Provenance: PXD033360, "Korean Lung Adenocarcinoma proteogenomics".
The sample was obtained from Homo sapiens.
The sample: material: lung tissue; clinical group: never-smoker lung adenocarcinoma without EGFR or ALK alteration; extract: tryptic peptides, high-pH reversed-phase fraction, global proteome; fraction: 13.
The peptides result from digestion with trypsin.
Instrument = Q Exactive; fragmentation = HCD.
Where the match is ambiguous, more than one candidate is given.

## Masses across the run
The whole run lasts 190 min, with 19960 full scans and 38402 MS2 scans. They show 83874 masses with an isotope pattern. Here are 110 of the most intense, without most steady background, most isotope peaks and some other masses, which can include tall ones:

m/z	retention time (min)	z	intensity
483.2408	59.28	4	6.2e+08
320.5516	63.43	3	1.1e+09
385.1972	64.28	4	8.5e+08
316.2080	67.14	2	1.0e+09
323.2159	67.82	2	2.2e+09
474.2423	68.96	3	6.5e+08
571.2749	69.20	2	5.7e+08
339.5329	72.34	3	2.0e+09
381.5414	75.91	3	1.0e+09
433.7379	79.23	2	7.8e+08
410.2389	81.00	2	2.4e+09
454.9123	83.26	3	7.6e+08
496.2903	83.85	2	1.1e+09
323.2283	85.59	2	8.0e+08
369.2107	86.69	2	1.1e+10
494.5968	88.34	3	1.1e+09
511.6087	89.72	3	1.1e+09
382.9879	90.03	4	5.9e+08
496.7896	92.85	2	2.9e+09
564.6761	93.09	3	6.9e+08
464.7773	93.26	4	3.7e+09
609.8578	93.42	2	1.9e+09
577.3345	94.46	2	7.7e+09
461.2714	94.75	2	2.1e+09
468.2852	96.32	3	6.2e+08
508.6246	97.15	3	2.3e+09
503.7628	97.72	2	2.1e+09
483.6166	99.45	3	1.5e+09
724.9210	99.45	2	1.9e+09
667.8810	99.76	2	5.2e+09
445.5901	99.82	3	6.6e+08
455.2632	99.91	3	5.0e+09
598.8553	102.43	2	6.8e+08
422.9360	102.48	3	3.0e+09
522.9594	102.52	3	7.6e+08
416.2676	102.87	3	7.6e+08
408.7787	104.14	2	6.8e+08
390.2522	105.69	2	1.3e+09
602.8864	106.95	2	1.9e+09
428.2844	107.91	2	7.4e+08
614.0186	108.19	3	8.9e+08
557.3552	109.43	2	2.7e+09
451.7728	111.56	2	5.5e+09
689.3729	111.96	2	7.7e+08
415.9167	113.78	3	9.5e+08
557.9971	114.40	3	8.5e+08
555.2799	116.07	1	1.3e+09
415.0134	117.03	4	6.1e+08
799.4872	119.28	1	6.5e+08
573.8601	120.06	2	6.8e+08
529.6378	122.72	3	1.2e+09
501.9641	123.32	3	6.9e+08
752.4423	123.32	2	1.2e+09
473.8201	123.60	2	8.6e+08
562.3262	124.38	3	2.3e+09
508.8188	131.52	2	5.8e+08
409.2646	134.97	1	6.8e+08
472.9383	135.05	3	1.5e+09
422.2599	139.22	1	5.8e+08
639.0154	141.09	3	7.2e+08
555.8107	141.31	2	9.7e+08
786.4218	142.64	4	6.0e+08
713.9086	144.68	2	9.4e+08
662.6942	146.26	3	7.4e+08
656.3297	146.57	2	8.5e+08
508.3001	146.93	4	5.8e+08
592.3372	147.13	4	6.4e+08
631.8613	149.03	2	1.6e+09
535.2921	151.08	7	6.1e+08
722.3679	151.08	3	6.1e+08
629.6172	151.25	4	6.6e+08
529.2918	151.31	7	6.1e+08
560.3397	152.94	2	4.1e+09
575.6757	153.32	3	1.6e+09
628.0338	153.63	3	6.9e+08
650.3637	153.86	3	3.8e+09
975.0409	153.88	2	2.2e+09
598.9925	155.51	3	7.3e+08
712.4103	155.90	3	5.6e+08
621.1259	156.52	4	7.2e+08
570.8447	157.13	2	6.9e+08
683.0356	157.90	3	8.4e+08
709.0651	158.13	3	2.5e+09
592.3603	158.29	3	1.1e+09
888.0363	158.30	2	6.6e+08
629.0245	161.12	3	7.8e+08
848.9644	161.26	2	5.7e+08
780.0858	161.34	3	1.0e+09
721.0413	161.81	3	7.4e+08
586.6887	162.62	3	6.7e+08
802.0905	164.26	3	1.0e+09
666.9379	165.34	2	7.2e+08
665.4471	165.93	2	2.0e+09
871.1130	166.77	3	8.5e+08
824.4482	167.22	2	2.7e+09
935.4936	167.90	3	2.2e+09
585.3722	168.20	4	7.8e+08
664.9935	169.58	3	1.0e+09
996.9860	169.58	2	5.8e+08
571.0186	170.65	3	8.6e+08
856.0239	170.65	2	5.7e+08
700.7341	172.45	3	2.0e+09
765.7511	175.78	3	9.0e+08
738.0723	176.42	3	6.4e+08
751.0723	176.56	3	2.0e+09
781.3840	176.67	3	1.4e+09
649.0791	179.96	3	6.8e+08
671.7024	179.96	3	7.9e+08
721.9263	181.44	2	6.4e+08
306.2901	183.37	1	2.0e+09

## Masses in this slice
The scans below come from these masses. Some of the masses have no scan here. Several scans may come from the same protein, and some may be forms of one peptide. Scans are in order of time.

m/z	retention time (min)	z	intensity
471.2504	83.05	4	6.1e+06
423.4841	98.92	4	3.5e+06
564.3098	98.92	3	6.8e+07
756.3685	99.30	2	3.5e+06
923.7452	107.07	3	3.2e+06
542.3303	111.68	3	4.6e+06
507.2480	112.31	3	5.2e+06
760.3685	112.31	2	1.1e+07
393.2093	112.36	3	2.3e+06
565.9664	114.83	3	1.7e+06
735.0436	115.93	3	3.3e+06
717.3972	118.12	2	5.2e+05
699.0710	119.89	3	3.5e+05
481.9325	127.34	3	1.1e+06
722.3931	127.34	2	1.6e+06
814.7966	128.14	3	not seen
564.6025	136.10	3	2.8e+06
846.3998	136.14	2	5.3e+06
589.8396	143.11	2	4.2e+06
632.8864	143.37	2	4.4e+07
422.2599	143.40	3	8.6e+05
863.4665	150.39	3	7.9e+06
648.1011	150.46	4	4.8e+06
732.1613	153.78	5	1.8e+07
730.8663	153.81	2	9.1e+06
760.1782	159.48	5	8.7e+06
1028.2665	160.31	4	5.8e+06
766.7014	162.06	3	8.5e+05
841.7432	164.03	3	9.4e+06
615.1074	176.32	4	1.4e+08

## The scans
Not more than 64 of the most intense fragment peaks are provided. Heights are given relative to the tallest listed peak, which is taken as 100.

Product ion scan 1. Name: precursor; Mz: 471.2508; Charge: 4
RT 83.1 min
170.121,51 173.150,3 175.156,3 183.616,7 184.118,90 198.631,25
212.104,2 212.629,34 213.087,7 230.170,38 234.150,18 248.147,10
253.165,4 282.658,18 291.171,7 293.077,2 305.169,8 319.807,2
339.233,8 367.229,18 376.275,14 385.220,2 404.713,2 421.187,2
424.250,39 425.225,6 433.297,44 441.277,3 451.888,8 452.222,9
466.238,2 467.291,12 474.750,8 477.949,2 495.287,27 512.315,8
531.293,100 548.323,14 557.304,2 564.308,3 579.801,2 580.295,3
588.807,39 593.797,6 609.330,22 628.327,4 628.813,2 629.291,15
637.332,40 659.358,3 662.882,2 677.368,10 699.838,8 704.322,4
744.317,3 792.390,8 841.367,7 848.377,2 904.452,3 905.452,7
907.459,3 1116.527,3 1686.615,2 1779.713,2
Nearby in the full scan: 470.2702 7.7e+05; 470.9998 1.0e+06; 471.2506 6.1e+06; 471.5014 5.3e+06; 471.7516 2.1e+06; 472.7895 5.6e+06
Peptide call: (tmt)-HGANPDLRDEDGK(tmt)
Chance of being right: 0.99
Not ruled out: none
Source protein: E3 ubiquitin-protein ligase HECTD1 (HECTD1, Q9ULT8)
Annotated peaks: b1^2 at 184.118; internal-NP at 212.104; b2^2 at 212.629; internal-PD at 213.087; cleaved tag at 230.170; b3^2 at 248.147; b4^2 at 305.169; a1 at 339.233; b1 at 367.229; y1 at 376.275; internal-DLR at 385.220; b2 at 424.250; y9^3 at 425.225; y2 at 433.297; y6-NH3^2 at 466.238; a3 at 467.291; y6^2 at 474.750; b3 at 495.287; y7^2 at 531.293; y3 at 548.323; y8-H2O^2 at 579.801; y8-NH3^2 at 580.295; y8^2 at 588.807; b4 at 609.330; y9-H2O^2 at 628.327; y9-NH3^2 at 628.813; y9^2 at 637.332; y4-H2O at 659.358; y4 at 677.368; y5 at 792.390

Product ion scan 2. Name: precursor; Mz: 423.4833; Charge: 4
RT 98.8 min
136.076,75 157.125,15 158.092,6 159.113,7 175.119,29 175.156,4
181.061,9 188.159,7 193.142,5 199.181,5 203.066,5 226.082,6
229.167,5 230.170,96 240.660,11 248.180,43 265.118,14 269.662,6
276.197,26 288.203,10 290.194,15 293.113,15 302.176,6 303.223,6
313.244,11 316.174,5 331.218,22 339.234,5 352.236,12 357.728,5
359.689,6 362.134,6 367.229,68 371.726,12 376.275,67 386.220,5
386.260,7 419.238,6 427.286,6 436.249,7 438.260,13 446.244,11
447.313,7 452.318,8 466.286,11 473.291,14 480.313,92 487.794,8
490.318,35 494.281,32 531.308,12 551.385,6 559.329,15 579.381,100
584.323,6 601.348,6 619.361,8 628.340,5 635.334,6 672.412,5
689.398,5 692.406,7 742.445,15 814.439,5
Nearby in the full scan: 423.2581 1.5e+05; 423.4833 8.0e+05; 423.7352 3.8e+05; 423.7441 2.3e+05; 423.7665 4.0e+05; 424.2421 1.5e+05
Peptide call: (tmt)-HLVYESDQNK(tmt)
Chance of being right: 0.99
Not ruled out: none
Source protein: Calumenin (CALU, O43852)
Annotated peaks: immonium Y at 136.076; internal-SD at 203.066; cleaved tag at 230.170; b2^2 at 240.660; internal-YE-CO at 265.118; b3^2 at 290.194; internal-YE at 293.113; a1 at 339.234; b1 at 367.229; b4^2 at 371.726; y1 at 376.275; b5^2 at 436.249; a2 at 452.318; y2-NH3 at 473.291; b2 at 480.313; y2 at 490.318; a3 at 551.385; b3 at 579.381; y3-NH3 at 601.348; b4 at 742.445

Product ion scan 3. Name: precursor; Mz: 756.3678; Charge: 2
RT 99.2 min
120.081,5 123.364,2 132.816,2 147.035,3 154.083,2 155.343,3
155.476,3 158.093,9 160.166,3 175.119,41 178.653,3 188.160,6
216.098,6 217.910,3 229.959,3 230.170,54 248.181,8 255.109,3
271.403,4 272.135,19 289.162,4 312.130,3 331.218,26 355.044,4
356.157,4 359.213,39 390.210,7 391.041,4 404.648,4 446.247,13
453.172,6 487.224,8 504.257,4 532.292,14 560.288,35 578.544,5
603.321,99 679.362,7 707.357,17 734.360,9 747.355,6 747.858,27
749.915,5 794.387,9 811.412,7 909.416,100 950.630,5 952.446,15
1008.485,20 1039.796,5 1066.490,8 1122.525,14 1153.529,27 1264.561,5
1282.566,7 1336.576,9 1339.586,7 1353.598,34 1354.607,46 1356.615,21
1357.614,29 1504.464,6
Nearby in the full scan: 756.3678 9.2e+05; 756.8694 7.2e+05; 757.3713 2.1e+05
Peptide call: (tmt)-ESNFSDVNTNR
Chance of being right: 0.99
Not ruled out: none
Source protein: G-protein coupled receptor-associated protein LMBRD2 (LMBRD2, Q68DH5)
Annotated peaks: immonium F at 120.081; y1-NH3 at 158.093; y1 at 175.119; internal-NT at 216.098; cleaved tag at 230.170; y2-NH3 at 272.135; y2 at 289.162; a1 at 331.218; b1 at 359.213; y3 at 390.210; b2 at 446.247; y4-NH3 at 487.224; y4 at 504.257; a3 at 532.292; b3 at 560.288; y5 at 603.321; a4 at 679.362; b4 at 707.357; prec-NH3^2 at 747.858; b5 at 794.387; b6 at 909.416; y8 at 952.446; b7 at 1008.485; y9 at 1066.490; b8 at 1122.525; y10 at 1153.529

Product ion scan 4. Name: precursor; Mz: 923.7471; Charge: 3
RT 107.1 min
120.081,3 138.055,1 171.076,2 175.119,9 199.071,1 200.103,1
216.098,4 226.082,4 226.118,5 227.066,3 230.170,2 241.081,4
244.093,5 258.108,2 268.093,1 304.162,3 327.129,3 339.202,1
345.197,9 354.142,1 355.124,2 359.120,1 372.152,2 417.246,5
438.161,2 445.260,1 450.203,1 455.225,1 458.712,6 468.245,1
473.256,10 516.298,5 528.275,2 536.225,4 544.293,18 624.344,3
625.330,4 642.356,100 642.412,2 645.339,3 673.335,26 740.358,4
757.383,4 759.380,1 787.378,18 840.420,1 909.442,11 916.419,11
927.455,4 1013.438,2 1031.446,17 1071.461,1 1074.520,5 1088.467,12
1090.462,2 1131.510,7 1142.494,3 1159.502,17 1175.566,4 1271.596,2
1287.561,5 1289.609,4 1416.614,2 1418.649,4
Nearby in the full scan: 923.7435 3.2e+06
Peptide call: (tmt)-DQAENEDGAQENTFSM(ox)DPQLER
Chance of being right: 0.90
Not ruled out: none
Source protein: Dynamin-2 (DNM2, P50570)
Annotated peaks: immonium F at 120.081; y1 at 175.119; internal-QA at 200.103; internal-NT at 216.098; internal-EN-H2O at 226.082; internal-PQ at 226.118; cleaved tag at 230.170; internal-EN at 244.093; internal-QE at 258.108; y2 at 304.162; internal-PQL at 339.202; b1 at 345.197; internal-QEN-H2O at 354.142; internal-NED at 359.120; internal-QEN at 372.152; y3 at 417.246; a2 at 445.260; internal-PQLE at 468.245; b2 at 473.256; a3 at 516.298; y4-NH3 at 528.275; b3 at 544.293; y5-H2O at 624.344; y5-NH3 at 625.330; y5 at 642.356; a4 at 645.339; b4 at 673.335; y6-NH3 at 740.358; y6 at 757.383; a5 at 759.380; b5 at 787.378; y7-CH4SO at 840.420; b6 at 916.419; y8-CH4SO at 927.455; b7-H2O at 1013.438; b7 at 1031.446; y9-CH4SO at 1074.520; b8 at 1088.467; a9 at 1131.510; b9 at 1159.502; y10-CH4SO at 1175.566; b10 at 1287.561; y11-CH4SO at 1289.609; b11 at 1416.614; y12-CH4SO at 1418.649

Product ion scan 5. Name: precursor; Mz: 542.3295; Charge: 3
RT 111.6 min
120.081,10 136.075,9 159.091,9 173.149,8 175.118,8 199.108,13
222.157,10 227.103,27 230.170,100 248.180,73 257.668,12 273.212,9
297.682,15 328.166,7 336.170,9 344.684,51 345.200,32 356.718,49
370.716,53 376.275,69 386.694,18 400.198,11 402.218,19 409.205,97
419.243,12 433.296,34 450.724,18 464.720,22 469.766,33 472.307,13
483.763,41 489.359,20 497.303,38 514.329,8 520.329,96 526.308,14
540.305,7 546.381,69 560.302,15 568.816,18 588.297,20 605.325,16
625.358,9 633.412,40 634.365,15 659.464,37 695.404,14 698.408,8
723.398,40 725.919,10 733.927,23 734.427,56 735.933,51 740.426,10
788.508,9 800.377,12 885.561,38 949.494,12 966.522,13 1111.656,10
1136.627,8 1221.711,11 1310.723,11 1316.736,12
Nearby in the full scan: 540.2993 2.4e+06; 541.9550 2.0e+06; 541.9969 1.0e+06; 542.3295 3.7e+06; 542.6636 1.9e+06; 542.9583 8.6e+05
Peptide call: (tmt)-QRPEPELGLK(tmt)
Chance of being right: 0.95
Not ruled out: none
Source protein: Solute carrier family 38 member 10 (SLC38A10, Q9HBR0)
Annotated peaks: cleaved tag at 230.170; b2^2 at 257.668; b3-NH3^2 at 297.682; b4^2 at 370.716; y1 at 376.275; b5^2 at 419.243; b6^2 at 483.763; y2 at 489.359; b2-NH3 at 497.303; b2 at 514.329; b7^2 at 540.305; y3 at 546.381; b8-NH3^2 at 560.302; b8^2 at 568.816; b9^2 at 625.358; y4 at 659.464; b4-NH3 at 723.398; b4 at 740.426; y5 at 788.508; y6 at 885.561; b6-NH3 at 949.494; b6 at 966.522; y8 at 1111.656; b8 at 1136.627

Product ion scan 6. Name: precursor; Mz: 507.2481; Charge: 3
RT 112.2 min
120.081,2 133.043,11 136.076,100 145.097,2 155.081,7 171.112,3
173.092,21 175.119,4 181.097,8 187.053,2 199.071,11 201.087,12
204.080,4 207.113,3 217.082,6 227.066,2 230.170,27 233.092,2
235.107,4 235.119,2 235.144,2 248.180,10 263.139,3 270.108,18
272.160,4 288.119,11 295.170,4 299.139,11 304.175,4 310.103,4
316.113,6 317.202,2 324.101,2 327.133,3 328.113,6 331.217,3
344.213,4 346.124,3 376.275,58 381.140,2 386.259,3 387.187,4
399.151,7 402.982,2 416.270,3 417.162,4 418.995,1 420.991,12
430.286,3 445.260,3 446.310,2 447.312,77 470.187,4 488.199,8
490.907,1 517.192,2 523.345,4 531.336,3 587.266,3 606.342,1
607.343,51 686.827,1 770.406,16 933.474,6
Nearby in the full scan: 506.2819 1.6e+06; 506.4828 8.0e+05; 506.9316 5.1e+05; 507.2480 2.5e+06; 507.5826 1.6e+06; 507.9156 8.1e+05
Peptide call: AEDTAVYYC(cam)AK(tmt)
Chance of being right: 0.99
Not ruled out: none
Source protein: Immunoglobulin heavy variable 3-30-5 (IGHV3-30-5, P0DP03) (or a close relative)
Annotated peaks: immonium C(cam) at 133.043; immonium Y at 136.076; internal-AV at 171.112; a2 at 173.092; internal-DT-H2O at 199.071; b2 at 201.087; internal-DT at 217.082; cleaved tag at 230.170; internal-VY-CO at 235.144; internal-VY at 263.139; internal-TAV at 272.160; a3 at 288.119; internal-YY-CO at 299.139; y3^2 at 304.175; b3 at 316.113; internal-YC(cam) at 324.101; internal-YY at 327.133; internal-EDT-H2O at 328.113; internal-EDT at 346.124; y1 at 376.275; internal-DTAV at 387.187; b4-H2O at 399.151; b4 at 417.162; y2-NH3 at 430.286; y2 at 447.312; b5-H2O at 470.187; b5 at 488.199; b6 at 587.266; y3 at 607.343; y4 at 770.406; y5 at 933.474

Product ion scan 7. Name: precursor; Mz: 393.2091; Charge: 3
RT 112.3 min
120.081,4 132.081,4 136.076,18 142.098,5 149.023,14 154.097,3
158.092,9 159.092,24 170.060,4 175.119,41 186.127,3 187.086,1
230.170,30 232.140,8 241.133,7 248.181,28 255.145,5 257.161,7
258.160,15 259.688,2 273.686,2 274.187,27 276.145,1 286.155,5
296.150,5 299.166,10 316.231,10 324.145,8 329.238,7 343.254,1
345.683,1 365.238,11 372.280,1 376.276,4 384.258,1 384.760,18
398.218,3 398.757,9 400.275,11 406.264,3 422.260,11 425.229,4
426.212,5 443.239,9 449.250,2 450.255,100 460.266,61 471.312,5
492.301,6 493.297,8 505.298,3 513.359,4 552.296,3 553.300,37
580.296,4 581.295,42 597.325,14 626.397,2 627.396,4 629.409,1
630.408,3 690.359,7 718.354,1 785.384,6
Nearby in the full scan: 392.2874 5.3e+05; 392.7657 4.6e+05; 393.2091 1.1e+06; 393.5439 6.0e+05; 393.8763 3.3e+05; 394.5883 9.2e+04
Peptide call: (tmt)-YGMHWVR
Chance of being right: 0.99
Not ruled out: none
Source protein: Immunoglobulin heavy variable 3-30-5 (IGHV3-30-5, P0DP03) (or a close relative)
Annotated peaks: immonium Y at 136.076; y1-NH3 at 158.092; immonium W at 159.092; y1 at 175.119; cleaved tag at 230.170; y2-NH3 at 257.161; internal-WV-CO at 258.160; y2 at 274.187; internal-WV at 286.155; internal-HW-CO at 296.150; y4^2 at 299.166; internal-HW at 324.145; a1 at 365.238; a2 at 422.260; y3-NH3 at 443.239; b2 at 450.255; y3 at 460.266; a3 at 553.300; y4-NH3 at 580.296; b3 at 581.295; y4 at 597.325; a4 at 690.359; b4 at 718.354; y6 at 785.384

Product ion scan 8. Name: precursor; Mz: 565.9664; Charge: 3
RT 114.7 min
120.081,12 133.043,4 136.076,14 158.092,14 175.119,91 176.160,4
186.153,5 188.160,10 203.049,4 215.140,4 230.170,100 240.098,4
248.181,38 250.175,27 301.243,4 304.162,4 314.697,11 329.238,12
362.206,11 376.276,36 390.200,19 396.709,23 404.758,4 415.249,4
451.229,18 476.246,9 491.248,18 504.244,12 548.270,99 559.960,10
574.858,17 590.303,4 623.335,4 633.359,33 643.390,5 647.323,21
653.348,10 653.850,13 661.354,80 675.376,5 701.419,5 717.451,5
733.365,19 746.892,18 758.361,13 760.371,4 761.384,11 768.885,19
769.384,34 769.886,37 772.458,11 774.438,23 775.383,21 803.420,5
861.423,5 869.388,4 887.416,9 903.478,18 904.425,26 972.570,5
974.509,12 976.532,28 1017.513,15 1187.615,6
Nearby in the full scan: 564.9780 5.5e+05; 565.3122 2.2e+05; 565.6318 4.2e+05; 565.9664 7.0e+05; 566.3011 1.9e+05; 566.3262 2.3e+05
Peptide call: (tmt)-C(cam)TGILEQGRFER with an M+1 precursor
Chance of being right: 0.99
Not ruled out: none
Source protein: Cytospin-B (SPECC1, Q5M775)
Annotated peaks: immonium F at 120.081; immonium C(cam) at 133.043; y1-NH3 at 158.092; y1 at 175.119; cleaved tag at 230.170; y2 at 304.162; a1 at 362.206; b1 at 390.200; y6^2 at 396.709; y3 at 451.229; b2 at 491.248; b3 at 548.270; prec-NH3^3 at 559.960; y4-NH3 at 590.303; a4 at 633.359; y5-NH3 at 647.323; y11^2 at 653.348; y11^2 isotope at 653.850; b4 at 661.354; b5 at 774.438; y6-NH3 at 775.383; b6 at 903.478; y7-NH3 at 904.425; y8-NH3 at 1017.513; y10-NH3 at 1187.615

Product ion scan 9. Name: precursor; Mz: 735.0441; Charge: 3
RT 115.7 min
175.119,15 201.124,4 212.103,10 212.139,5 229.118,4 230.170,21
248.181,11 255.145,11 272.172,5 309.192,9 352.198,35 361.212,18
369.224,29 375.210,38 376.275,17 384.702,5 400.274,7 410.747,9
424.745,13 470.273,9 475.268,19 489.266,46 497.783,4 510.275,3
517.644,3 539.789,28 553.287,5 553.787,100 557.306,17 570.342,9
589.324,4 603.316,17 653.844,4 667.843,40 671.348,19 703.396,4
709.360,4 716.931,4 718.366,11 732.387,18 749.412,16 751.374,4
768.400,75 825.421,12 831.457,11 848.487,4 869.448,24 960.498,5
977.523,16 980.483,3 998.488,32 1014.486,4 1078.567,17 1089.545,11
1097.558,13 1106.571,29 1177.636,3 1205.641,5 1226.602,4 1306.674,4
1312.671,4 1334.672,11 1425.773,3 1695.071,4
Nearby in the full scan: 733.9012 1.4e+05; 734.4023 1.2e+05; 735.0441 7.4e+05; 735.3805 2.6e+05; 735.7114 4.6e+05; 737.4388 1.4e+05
Peptide call: (tmt)-RSFEVEEVETPNSTPPR
Chance of being right: 0.99
Not ruled out: none
Source protein: Septin-9 (SEPTIN9, Q9UHD8)
Annotated peaks: y1 at 175.119; internal-EV-CO at 201.124; internal-PN at 212.103; internal-EV at 229.118; cleaved tag at 230.170; y2-NH3 at 255.145; y2 at 272.172; y3-NH3 at 352.198; y3 at 369.224; b4^2 at 375.210; y7^2 at 384.702; b5^2 at 424.745; y4 at 470.273; b6^2 at 489.266; b7^2 at 553.787; y5 at 557.306; b8^2 at 603.316; b9^2 at 667.843; y6 at 671.348; b10-H2O^2 at 709.360; b10^2 at 718.366; b4-NH3 at 732.387; b4 at 749.412; y7-NH3 at 751.374; y7 at 768.400; b5-NH3 at 831.457; b5 at 848.487; y8 at 869.448; b6-NH3 at 960.498; b6 at 977.523; y9-H2O at 980.483; y9 at 998.488; a7 at 1078.567; b7-NH3 at 1089.545; y10 at 1097.558; b7 at 1106.571; a8 at 1177.636; b8 at 1205.641; y11 at 1226.602; b9 at 1334.672

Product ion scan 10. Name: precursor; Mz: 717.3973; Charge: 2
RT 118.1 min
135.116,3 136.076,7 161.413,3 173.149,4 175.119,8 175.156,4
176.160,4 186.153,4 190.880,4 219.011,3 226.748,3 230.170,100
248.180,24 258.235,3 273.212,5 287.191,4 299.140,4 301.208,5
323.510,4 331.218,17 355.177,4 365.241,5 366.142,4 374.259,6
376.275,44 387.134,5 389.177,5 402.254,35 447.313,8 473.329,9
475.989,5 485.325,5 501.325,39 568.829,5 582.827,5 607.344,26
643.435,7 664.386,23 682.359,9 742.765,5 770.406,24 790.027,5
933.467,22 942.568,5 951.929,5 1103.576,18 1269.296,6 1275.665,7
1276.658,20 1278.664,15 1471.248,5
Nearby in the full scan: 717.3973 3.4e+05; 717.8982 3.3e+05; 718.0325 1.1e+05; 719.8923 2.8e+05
Against scan 6, the neutral mass is about 85.94 Da lighter. Shared peaks include that scan's y1, y2, y3, y4 and y5. Moved by the same mass: scan 6's b4 to 331.218 (b1 here), b5 to 402.254 (b2 here), b6 to 501.325 (b3 here).
Peptide call: (tmt)-TAVYYC(cam)AK(tmt)
Chance of being right: 0.99
Not ruled out: none
Source protein: Immunoglobulin heavy variable 3-30-5 (IGHV3-30-5, P0DP03) (or a close relative)
Annotated peaks: immonium Y at 136.076; cleaved tag at 230.170; b1 at 331.218; a2 at 374.259; y1 at 376.275; b2 at 402.254; y2 at 447.313; a3 at 473.329; b3 at 501.325; y3 at 607.344; b4 at 664.386; y4 at 770.406; y5 at 933.467; y7 at 1103.576

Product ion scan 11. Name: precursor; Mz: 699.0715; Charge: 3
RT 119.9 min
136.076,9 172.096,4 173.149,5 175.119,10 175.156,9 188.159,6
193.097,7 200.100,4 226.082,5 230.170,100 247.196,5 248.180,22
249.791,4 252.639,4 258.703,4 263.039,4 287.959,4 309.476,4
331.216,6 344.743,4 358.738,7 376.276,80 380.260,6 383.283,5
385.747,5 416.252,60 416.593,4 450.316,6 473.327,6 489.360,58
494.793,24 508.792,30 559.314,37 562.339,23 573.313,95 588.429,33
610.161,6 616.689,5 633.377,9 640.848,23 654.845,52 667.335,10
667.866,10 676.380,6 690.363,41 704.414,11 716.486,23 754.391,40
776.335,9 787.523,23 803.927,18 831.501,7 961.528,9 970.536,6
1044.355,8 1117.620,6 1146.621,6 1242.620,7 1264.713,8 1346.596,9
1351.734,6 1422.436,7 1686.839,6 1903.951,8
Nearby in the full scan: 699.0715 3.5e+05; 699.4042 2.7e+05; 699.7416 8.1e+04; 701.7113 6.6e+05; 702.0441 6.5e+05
Peptide call: (tmt)-K(tmt)EDGQEYAQVIK(tmt)
Chance of being right: 0.99
Not ruled out: none
Source protein: Eukaryotic translation initiation factor 1A, Y-chromosomal (EIF1AY, O14602) (or a close relative)
Annotated peaks: immonium Y at 136.076; cleaved tag at 230.170; b2^2 at 358.738; y1 at 376.276; b3^2 at 416.252; y2 at 489.360; b5^2 at 508.792; b6^2 at 573.313; y3 at 588.429; b7^2 at 654.845; b8^2 at 690.363; y4 at 716.486; b9^2 at 754.391; y5 at 787.523; b10^2 at 803.927; b3 at 831.501; y9 at 1264.713

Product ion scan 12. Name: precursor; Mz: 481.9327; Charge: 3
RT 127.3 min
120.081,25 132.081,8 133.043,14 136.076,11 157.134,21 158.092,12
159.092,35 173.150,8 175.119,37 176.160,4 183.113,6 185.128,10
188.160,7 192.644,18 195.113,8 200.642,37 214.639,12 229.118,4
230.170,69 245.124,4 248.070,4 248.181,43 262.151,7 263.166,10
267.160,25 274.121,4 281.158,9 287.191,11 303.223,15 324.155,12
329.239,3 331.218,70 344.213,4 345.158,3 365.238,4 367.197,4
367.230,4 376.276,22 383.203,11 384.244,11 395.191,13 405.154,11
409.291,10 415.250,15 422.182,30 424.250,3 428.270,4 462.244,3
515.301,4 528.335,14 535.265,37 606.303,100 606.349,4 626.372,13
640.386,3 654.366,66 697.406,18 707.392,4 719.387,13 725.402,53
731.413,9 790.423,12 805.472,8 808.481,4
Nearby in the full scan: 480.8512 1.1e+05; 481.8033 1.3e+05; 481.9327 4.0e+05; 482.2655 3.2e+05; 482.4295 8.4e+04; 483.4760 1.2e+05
Peptide call: (tmt)-TPPEAIALC(cam)SR
Chance of being right: 0.99
Not ruled out: none
Source protein: Glycogen synthase kinase-3 beta (GSK3B, P49841)
Annotated peaks: immonium C(cam) at 133.043; internal-AI-CO at 157.134; y1-NH3 at 158.092; y1 at 175.119; internal-AI at 185.128; internal-PP at 195.113; cleaved tag at 230.170; y2-NH3 at 245.124; internal-C(cam)S at 248.070; y2 at 262.151; internal-LC(cam) at 274.121; a1 at 303.223; internal-PPE at 324.155; b1 at 331.218; internal-ALC(cam) at 345.158; internal-PPEA at 395.191; y3-NH3 at 405.154; y3 at 422.182; b2 at 428.270; y4 at 535.265; y5 at 606.303; a4 at 626.372; b4 at 654.366; a5 at 697.406; b5-H2O at 707.392; y6 at 719.387; b5 at 725.402; y7 at 790.423

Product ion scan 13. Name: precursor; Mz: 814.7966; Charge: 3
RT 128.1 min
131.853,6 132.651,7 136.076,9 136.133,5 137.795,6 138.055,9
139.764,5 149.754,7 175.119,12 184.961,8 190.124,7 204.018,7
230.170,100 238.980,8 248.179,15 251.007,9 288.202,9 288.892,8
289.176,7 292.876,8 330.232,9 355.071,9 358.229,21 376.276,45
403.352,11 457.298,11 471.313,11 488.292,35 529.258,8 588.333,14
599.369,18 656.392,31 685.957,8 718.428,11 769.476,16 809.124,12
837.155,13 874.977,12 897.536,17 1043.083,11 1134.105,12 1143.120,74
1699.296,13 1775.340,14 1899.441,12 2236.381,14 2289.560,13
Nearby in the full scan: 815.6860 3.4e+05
Peptide call: (tmt)-QLQGIQIQEAETRDQVK(tmt)
Chance of being right: 0.99
Not ruled out: none
Source protein: Rab GTPase-binding effector protein 1 (RABEP1, Q15276)
Annotated peaks: cleaved tag at 230.170; a1 at 330.232; b1 at 358.229; y1 at 376.276; b2 at 471.313; y6^2 at 488.292; y8^2 at 588.333; b3 at 599.369; b4 at 656.392; y4 at 718.428; b5 at 769.476; prec-NH3^3 at 809.124; b6 at 897.536; y16^2 at 1043.083

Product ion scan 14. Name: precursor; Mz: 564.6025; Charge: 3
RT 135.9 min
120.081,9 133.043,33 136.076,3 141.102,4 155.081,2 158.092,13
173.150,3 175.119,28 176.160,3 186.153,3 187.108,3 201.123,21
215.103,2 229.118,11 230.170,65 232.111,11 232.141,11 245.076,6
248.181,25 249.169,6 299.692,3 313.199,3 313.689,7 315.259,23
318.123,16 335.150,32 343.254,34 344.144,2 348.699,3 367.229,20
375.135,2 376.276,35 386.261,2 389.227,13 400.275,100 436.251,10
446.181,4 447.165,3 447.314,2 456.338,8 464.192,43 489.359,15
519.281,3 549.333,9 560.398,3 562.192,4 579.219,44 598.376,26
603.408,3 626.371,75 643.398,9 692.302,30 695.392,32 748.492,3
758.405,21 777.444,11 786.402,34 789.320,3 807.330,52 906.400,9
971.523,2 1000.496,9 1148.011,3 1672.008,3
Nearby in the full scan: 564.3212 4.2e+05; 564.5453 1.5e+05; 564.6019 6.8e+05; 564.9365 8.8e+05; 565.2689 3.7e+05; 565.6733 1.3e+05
Peptide call: (tmt)-IGPEC(cam)VDIDEC(cam)R
Chance of being right: 0.99
Not ruled out: none
Source protein: EGF-containing fibulin-like extracellular matrix protein 2 (EFEMP2, O95967)
Annotated peaks: immonium C(cam) at 133.043; internal-GP at 155.081; y1-NH3 at 158.092; y1 at 175.119; internal-VD-CO at 187.108; internal-DI-CO at 201.123; internal-VD at 215.103; internal-DI at 229.118; cleaved tag at 230.170; internal-DE at 245.076; a1 at 315.259; y2-NH3 at 318.123; y2 at 335.150; b1 at 343.254; internal-DID at 344.144; internal-C(cam)VD at 375.135; b2 at 400.275; y3-H2O at 446.181; y3-NH3 at 447.165; y3 at 464.192; y4-NH3 at 562.192; y4 at 579.219; a4 at 598.376; b4 at 626.371; y5 at 692.302; a5 at 758.405; b5 at 786.402; y6-H2O at 789.320; y6 at 807.330; y7 at 906.400; b7 at 1000.496

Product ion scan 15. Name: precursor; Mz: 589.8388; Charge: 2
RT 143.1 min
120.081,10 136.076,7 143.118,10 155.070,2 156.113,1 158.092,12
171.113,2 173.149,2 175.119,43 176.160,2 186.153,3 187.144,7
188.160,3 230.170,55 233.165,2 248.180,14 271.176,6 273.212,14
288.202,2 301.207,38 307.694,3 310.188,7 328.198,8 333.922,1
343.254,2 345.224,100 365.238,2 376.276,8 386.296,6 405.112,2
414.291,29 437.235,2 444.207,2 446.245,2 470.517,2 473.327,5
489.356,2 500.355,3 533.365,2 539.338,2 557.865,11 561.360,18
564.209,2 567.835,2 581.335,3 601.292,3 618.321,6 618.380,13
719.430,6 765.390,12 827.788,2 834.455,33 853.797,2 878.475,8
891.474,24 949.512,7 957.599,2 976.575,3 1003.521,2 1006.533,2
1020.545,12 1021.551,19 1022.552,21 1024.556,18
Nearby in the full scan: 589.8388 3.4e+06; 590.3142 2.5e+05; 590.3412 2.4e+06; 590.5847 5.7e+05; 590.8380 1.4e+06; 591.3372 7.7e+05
Peptide call: (tmt)-ALFGTDGIR
Chance of being right: 0.99
Not ruled out: none
Source protein: Nucleoside diphosphate kinase homolog 7 (NME7, Q9Y5B8)
Annotated peaks: immonium F at 120.081; internal-GI-CO at 143.118; y1-NH3 at 158.092; internal-GI at 171.113; y1 at 175.119; cleaved tag at 230.170; y2-NH3 at 271.176; a1 at 273.212; y2 at 288.202; b1 at 301.207; y3-NH3 at 328.198; y3 at 345.224; a2 at 386.296; b2 at 414.291; a3 at 533.365; b3 at 561.360; y6-NH3 at 601.292; y6 at 618.321; b4 at 618.380; b5 at 719.430; y7 at 765.390; b6 at 834.455; y8 at 878.475; b7 at 891.474

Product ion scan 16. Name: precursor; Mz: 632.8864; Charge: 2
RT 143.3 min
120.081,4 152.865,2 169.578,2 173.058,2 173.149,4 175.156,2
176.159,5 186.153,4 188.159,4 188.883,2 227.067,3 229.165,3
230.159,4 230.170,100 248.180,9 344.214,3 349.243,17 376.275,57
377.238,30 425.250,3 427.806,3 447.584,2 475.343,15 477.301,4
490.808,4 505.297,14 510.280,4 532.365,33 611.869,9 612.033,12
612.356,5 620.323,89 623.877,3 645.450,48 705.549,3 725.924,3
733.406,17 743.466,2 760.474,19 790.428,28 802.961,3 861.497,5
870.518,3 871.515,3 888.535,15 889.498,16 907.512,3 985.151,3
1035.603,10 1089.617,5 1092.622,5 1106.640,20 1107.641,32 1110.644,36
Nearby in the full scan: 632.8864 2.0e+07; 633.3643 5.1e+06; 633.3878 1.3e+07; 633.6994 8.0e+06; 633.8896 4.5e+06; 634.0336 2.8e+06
Peptide call: (tmt)-FQDLGVK(tmt)
Chance of being right: 0.99
Not ruled out: none
Source protein: Septin-9 (SEPTIN9, Q9UHD8)
Annotated peaks: immonium F at 120.081; cleaved tag at 230.170; a1 at 349.243; y1 at 376.275; b1 at 377.238; y2 at 475.343; a2 at 477.301; b2 at 505.297; y3 at 532.365; b3 at 620.323; prec-H2O^2 at 623.877; y4 at 645.450; b4 at 733.406; y5 at 760.474; b5 at 790.428; a6 at 861.497; y6-H2O at 870.518; y6-NH3 at 871.515; y6 at 888.535; b6 at 889.498

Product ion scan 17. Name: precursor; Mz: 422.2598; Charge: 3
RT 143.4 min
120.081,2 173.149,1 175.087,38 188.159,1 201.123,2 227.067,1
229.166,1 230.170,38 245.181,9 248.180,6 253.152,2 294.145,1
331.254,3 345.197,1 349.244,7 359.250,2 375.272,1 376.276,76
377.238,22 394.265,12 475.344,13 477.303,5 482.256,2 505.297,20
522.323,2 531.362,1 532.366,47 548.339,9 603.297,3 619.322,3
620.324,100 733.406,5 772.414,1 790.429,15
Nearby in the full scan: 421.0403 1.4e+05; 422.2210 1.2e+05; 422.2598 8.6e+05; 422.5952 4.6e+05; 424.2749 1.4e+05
The same neutral mass as scan 16, in a different charge state and at about the same time. Shared peaks include that scan's b1, b2, b3, b4, b5, y1, y2 and y3.
Peptide call: (tmt)-FQDLGVK(tmt)
Chance of being right: 0.99
Not ruled out: none
Source protein: Septin-9 (SEPTIN9, Q9UHD8)
Annotated peaks: immonium F at 120.081; cleaved tag at 230.170; a1 at 349.244; y1-NH3 at 359.250; y1 at 376.276; b1 at 377.238; y2 at 475.344; a2 at 477.303; b2 at 505.297; y3 at 532.366; b3-NH3 at 603.297; b3 at 620.324; b4 at 733.406; b5-H2O at 772.414; b5 at 790.429

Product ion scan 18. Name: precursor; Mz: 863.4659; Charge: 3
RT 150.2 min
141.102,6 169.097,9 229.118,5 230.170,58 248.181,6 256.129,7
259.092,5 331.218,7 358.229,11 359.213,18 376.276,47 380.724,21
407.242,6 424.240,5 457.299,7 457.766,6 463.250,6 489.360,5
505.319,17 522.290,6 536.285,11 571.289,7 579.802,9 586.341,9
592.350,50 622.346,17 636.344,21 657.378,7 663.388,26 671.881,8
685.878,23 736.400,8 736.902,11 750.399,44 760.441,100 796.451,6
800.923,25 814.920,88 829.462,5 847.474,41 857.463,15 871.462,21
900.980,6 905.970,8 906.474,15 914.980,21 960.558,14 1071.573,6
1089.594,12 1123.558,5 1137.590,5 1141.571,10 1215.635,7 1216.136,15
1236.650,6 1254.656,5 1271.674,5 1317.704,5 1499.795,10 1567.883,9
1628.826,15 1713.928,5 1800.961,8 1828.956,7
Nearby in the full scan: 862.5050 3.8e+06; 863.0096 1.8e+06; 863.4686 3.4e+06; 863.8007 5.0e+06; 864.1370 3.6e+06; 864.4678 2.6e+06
Peptide call: (tmt)-EINAREESLVEELSPASEK(tmt)
Chance of being right: 0.99
Not ruled out: none
Source protein: Bcl-2-like protein 13 (BCL2L13, Q9BXK5)
Annotated peaks: internal-PA-CO at 141.102; internal-PA at 169.097; internal-VE at 229.118; cleaved tag at 230.170; internal-SPA at 256.129; internal-EE at 259.092; a1 at 331.218; b1 at 359.213; y1 at 376.276; y5^2 at 380.724; b5^2 at 407.242; y6^2 at 424.240; b6-NH3^2 at 463.250; y2 at 505.319; b7^2 at 536.285; b8-NH3^2 at 571.289; b8^2 at 579.802; b3 at 586.341; y3 at 592.350; b9^2 at 636.344; b4 at 657.378; y4 at 663.388; b10^2 at 685.878; b11^2 at 750.399; y5 at 760.441; b5-NH3 at 796.451; b12^2 at 814.920; y6-H2O at 829.462; y6 at 847.474; prec-H2O^3 at 857.463; b13^2 at 871.462; b14-H2O^2 at 905.970; b14-H2O^2 isotope at 906.474; b14^2 at 914.980; y7 at 960.558; b7 at 1071.573; y8 at 1089.594; b8-NH3 at 1141.571; b9-NH3 at 1254.656; b9 at 1271.674; y10 at 1317.704; b11 at 1499.795; b12 at 1628.826; a14 at 1800.961; b14 at 1828.956

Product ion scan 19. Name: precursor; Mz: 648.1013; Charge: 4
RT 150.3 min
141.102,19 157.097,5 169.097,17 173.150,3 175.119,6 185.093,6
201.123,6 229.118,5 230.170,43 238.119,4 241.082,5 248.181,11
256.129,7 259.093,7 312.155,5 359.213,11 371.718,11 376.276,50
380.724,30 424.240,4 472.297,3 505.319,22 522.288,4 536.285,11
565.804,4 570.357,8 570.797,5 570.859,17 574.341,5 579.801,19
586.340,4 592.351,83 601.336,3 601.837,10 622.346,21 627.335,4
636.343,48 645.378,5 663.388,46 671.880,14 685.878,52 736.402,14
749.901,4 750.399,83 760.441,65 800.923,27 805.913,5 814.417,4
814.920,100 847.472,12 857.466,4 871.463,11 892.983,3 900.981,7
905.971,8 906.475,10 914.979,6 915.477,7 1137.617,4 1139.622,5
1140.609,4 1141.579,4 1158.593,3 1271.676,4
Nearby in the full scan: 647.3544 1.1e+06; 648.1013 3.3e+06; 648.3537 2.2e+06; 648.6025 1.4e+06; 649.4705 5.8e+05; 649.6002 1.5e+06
Peptide call: (tmt)-EINAREESLVEELSPASEK(tmt) with an M+1 precursor
Chance of being right: 0.99
Not ruled out: none
Source protein: Bcl-2-like protein 13 (BCL2L13, Q9BXK5)
Annotated peaks: internal-PA-CO at 141.102; internal-SP-CO at 157.097; internal-PA at 169.097; internal-SP at 185.093; internal-SL at 201.123; internal-VE at 229.118; cleaved tag at 230.170; internal-SPA-H2O at 238.119; internal-EE-H2O at 241.082; internal-SPA at 256.129; internal-EE at 259.093; b1 at 359.213; y5-H2O^2 at 371.718; y1 at 376.276; y5^2 at 380.724; y6^2 at 424.240; b2 at 472.297; y2 at 505.319; b7^2 at 536.285; b8-H2O^2 at 570.797; y3-H2O at 574.341; b8^2 at 579.801; b3 at 586.340; y3 at 592.351; b9-H2O^2 at 627.335; b9^2 at 636.343; y4-H2O at 645.378; y4 at 663.388; b10^2 at 685.878; b11^2 at 750.399; y5 at 760.441; b12-H2O^2 at 805.913; b12^2 at 814.920; y6 at 847.472; b13^2 at 871.463; b14-H2O^2 at 905.971; b14-H2O^2 isotope at 906.475; b14^2 at 914.979; b14^2 isotope at 915.477; b8-NH3 at 1141.579; b8 at 1158.593; b9 at 1271.676

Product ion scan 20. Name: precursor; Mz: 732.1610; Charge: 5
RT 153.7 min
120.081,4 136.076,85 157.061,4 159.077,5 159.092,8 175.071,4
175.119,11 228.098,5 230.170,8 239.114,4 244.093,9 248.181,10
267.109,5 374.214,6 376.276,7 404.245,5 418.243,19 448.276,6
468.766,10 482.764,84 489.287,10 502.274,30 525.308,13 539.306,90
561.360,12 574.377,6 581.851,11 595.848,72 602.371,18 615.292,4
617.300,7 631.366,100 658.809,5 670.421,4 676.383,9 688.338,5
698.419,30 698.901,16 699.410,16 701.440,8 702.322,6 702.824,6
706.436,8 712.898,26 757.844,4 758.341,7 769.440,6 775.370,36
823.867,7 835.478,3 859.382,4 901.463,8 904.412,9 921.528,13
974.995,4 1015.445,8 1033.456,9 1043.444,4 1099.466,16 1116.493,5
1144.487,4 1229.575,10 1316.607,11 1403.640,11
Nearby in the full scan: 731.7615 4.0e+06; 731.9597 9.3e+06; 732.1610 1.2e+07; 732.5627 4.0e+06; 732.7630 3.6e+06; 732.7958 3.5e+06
Peptide call: (tmt)-AFIHHELLAYLYSSADQSSLM(ox)EESADQAQR with an M+1 precursor
Chance of being right: 0.90
Not ruled out: none
Source protein: Dynamin-2 (DNM2, P50570)
Annotated peaks: immonium F at 120.081; immonium Y at 136.076; internal-SS-H2O at 157.061; internal-SA at 159.077; internal-SS at 175.071; y1 at 175.119; cleaved tag at 230.170; internal-HE-CO at 239.114; internal-DQ at 244.093; internal-HE at 267.109; y3 at 374.214; b5^2 at 418.243; b2 at 448.276; b6^2 at 482.764; y4 at 502.274; b7^2 at 539.306; b3 at 561.360; b8^2 at 595.848; y5 at 617.300; b9^2 at 631.366; a4 at 670.421; y6 at 688.338; b4 at 698.419; b10^2 at 712.898; y7-NH3 at 758.341; b11^2 at 769.440; y7 at 775.370; b5 at 835.478; y8 at 904.412; y9-H2O at 1015.445; y9 at 1033.456; y20^2 at 1116.493; y11-CH4SO at 1229.575; y12-CH4SO at 1316.607; y13-CH4SO at 1403.640

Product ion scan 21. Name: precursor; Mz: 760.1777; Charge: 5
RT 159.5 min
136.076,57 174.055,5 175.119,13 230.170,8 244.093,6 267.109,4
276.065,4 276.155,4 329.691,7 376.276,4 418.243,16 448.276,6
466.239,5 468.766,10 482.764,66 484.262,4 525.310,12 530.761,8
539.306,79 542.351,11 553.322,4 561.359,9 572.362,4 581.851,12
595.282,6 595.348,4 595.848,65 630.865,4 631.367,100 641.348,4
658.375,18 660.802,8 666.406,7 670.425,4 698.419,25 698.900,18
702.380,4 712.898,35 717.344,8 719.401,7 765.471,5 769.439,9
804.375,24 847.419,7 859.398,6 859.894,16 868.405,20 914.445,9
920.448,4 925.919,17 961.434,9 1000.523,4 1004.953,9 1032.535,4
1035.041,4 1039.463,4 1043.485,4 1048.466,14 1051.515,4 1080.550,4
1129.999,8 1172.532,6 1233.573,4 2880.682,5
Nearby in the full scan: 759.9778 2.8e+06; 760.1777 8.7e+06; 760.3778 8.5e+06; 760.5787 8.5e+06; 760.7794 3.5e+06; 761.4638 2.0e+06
Peptide call: (tmt)-AFIHHELLAYLYSSADQSSLMEESADQAQRR with an M+1 precursor
Chance of being right: 0.99
Not ruled out: none
Source protein: Dynamin-2 (DNM2, P50570)
Annotated peaks: immonium Y at 136.076; y1 at 175.119; cleaved tag at 230.170; internal-DQ at 244.093; internal-HE at 267.109; y5^2 at 329.691; b5^2 at 418.243; b2 at 448.276; y8^2 at 466.239; b6^2 at 482.764; internal-QAQR at 484.262; y9^2 at 530.761; b7^2 at 539.306; b3 at 561.359; y10^2 at 595.282; b8^2 at 595.848; b9^2 at 631.367; y5-NH3 at 641.348; y5 at 658.375; y11^2 at 660.802; a4 at 670.425; b4 at 698.419; b10^2 at 712.898; y12^2 at 717.344; b11^2 at 769.439; y14^2 at 804.375; y15-H2O^2 at 859.398; y15-NH3^2 at 859.894; y15^2 at 868.405; y8-NH3 at 914.445; y16^2 at 925.919; y17^2 at 961.434; y18^2 at 1004.953; y19-H2O^2 at 1039.463; y9-NH3 at 1043.485; y19^2 at 1048.466; y20^2 at 1129.999; y10-NH3 at 1172.532

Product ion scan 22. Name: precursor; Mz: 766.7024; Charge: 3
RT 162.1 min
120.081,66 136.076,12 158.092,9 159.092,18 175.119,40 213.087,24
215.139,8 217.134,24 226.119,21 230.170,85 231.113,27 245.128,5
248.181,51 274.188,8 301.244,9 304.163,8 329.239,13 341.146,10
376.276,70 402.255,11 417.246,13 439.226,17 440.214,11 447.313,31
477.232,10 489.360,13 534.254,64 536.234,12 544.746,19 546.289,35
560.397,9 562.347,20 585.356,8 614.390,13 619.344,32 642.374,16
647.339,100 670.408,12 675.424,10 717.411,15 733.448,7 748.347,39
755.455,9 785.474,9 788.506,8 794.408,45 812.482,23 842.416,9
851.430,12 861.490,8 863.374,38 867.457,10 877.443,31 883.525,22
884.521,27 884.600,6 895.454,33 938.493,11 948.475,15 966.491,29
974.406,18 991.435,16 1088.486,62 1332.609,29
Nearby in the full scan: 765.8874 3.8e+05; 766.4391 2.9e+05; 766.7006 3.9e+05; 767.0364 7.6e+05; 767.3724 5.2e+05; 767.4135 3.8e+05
Peptide call: (tmt)-SC(cam)GLFTAPFPQDSDELER
Chance of being right: 0.99
Not ruled out: none
Source protein: E3 ubiquitin-protein ligase HECTD1 (HECTD1, Q9ULT8)
Annotated peaks: immonium F at 120.081; y1-NH3 at 158.092; y1 at 175.119; internal-PF-CO at 217.134; internal-PQ at 226.119; cleaved tag at 230.170; internal-PF at 245.128; y2 at 304.163; internal-PQD at 341.146; y3 at 417.246; b2 at 477.232; b3 at 534.254; y9-NH3^2 at 536.234; y9^2 at 544.746; y4 at 546.289; a4 at 619.344; b4 at 647.339; y6 at 748.347; b5 at 794.408; y7 at 863.374; a6 at 867.457; b6-H2O at 877.443; b6 at 895.454; a7 at 938.493; b7-H2O at 948.475; b7 at 966.491; y8-NH3 at 974.406; y8 at 991.435; y9 at 1088.486; y11 at 1332.609

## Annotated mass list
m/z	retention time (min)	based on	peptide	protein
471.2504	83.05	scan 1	(tmt)-HGANPDLRDEDGK(tmt)	HECTD1
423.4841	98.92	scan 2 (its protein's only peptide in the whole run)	(tmt)-HLVYESDQNK(tmt)	CALU (rests on one peptide)
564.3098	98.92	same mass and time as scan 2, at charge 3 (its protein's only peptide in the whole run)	(tmt)-HLVYESDQNK(tmt)	CALU (rests on one peptide)
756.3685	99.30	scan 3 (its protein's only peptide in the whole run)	(tmt)-ESNFSDVNTNR	LMBRD2 (rests on one peptide)
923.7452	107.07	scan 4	(tmt)-DQAENEDGAQENTFSM(ox)DPQLER	DNM2
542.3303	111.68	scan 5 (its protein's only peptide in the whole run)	(tmt)-QRPEPELGLK(tmt)	SLC38A10 (rests on one peptide)
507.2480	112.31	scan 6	AEDTAVYYC(cam)AK(tmt)	IGHV3-30-5 (or a close relative)
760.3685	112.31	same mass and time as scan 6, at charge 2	AEDTAVYYC(cam)AK(tmt)	IGHV3-30-5 (or a close relative)
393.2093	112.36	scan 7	(tmt)-YGMHWVR	IGHV3-30-5 (or a close relative)
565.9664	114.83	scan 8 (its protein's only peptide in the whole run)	(tmt)-C(cam)TGILEQGRFER with an M+1 precursor	SPECC1 (rests on one peptide)
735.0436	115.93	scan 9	(tmt)-RSFEVEEVETPNSTPPR	SEPTIN9
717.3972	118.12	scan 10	(tmt)-TAVYYC(cam)AK(tmt)	IGHV3-30-5 (or a close relative)
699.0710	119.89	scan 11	(tmt)-K(tmt)EDGQEYAQVIK(tmt)	EIF1AY (or a close relative)
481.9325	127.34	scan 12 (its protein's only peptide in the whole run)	(tmt)-TPPEAIALC(cam)SR	GSK3B (rests on one peptide)
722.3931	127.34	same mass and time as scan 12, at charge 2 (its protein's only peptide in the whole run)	(tmt)-TPPEAIALC(cam)SR	GSK3B (rests on one peptide)
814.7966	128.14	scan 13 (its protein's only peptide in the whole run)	(tmt)-QLQGIQIQEAETRDQVK(tmt)	RABEP1 (rests on one peptide)
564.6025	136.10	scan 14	(tmt)-IGPEC(cam)VDIDEC(cam)R	EFEMP2
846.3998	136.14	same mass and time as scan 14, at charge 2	(tmt)-IGPEC(cam)VDIDEC(cam)R	EFEMP2
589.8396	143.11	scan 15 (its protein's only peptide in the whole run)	(tmt)-ALFGTDGIR	NME7 (rests on one peptide)
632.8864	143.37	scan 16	(tmt)-FQDLGVK(tmt)	SEPTIN9
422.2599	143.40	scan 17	(tmt)-FQDLGVK(tmt)	SEPTIN9
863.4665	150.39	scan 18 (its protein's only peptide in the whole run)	(tmt)-EINAREESLVEELSPASEK(tmt)	BCL2L13 (rests on one peptide)
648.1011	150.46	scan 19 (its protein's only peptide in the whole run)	(tmt)-EINAREESLVEELSPASEK(tmt) with an M+1 precursor	BCL2L13 (rests on one peptide)
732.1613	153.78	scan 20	(tmt)-AFIHHELLAYLYSSADQSSLM(ox)EESADQAQR with an M+1 precursor	DNM2
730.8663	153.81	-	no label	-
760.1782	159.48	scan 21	(tmt)-AFIHHELLAYLYSSADQSSLMEESADQAQRR with an M+1 precursor	DNM2
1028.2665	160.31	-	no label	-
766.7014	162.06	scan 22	(tmt)-SC(cam)GLFTAPFPQDSDELER	HECTD1
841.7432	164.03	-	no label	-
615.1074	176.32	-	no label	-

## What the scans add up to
- Scans 1 and 22: 2 peptides of E3 ubiquitin-protein ligase HECTD1 (HECTD1, Q9ULT8). These scans cover residues 449-461 and 2223-2240 of its 2610 residues.
- Scans 4, 20 and 21: 3 peptides of Dynamin-2 (DNM2, P50570). These scans cover residues 630-651 and 689-719 of its 870 residues.
- Scans 6, 7 and 10: 3 peptides of Immunoglobulin heavy variable 3-30-5 (IGHV3-30-5, P0DP03). These scans cover residues 51-57 and 107-117 of its 117 residues. Each could also come from a close relative.
- Scans 9, 16 and 17: 2 peptides of Septin-9 (SEPTIN9, Q9UHD8). These scans cover residues 29-45 and 63-69 of its 586 residues.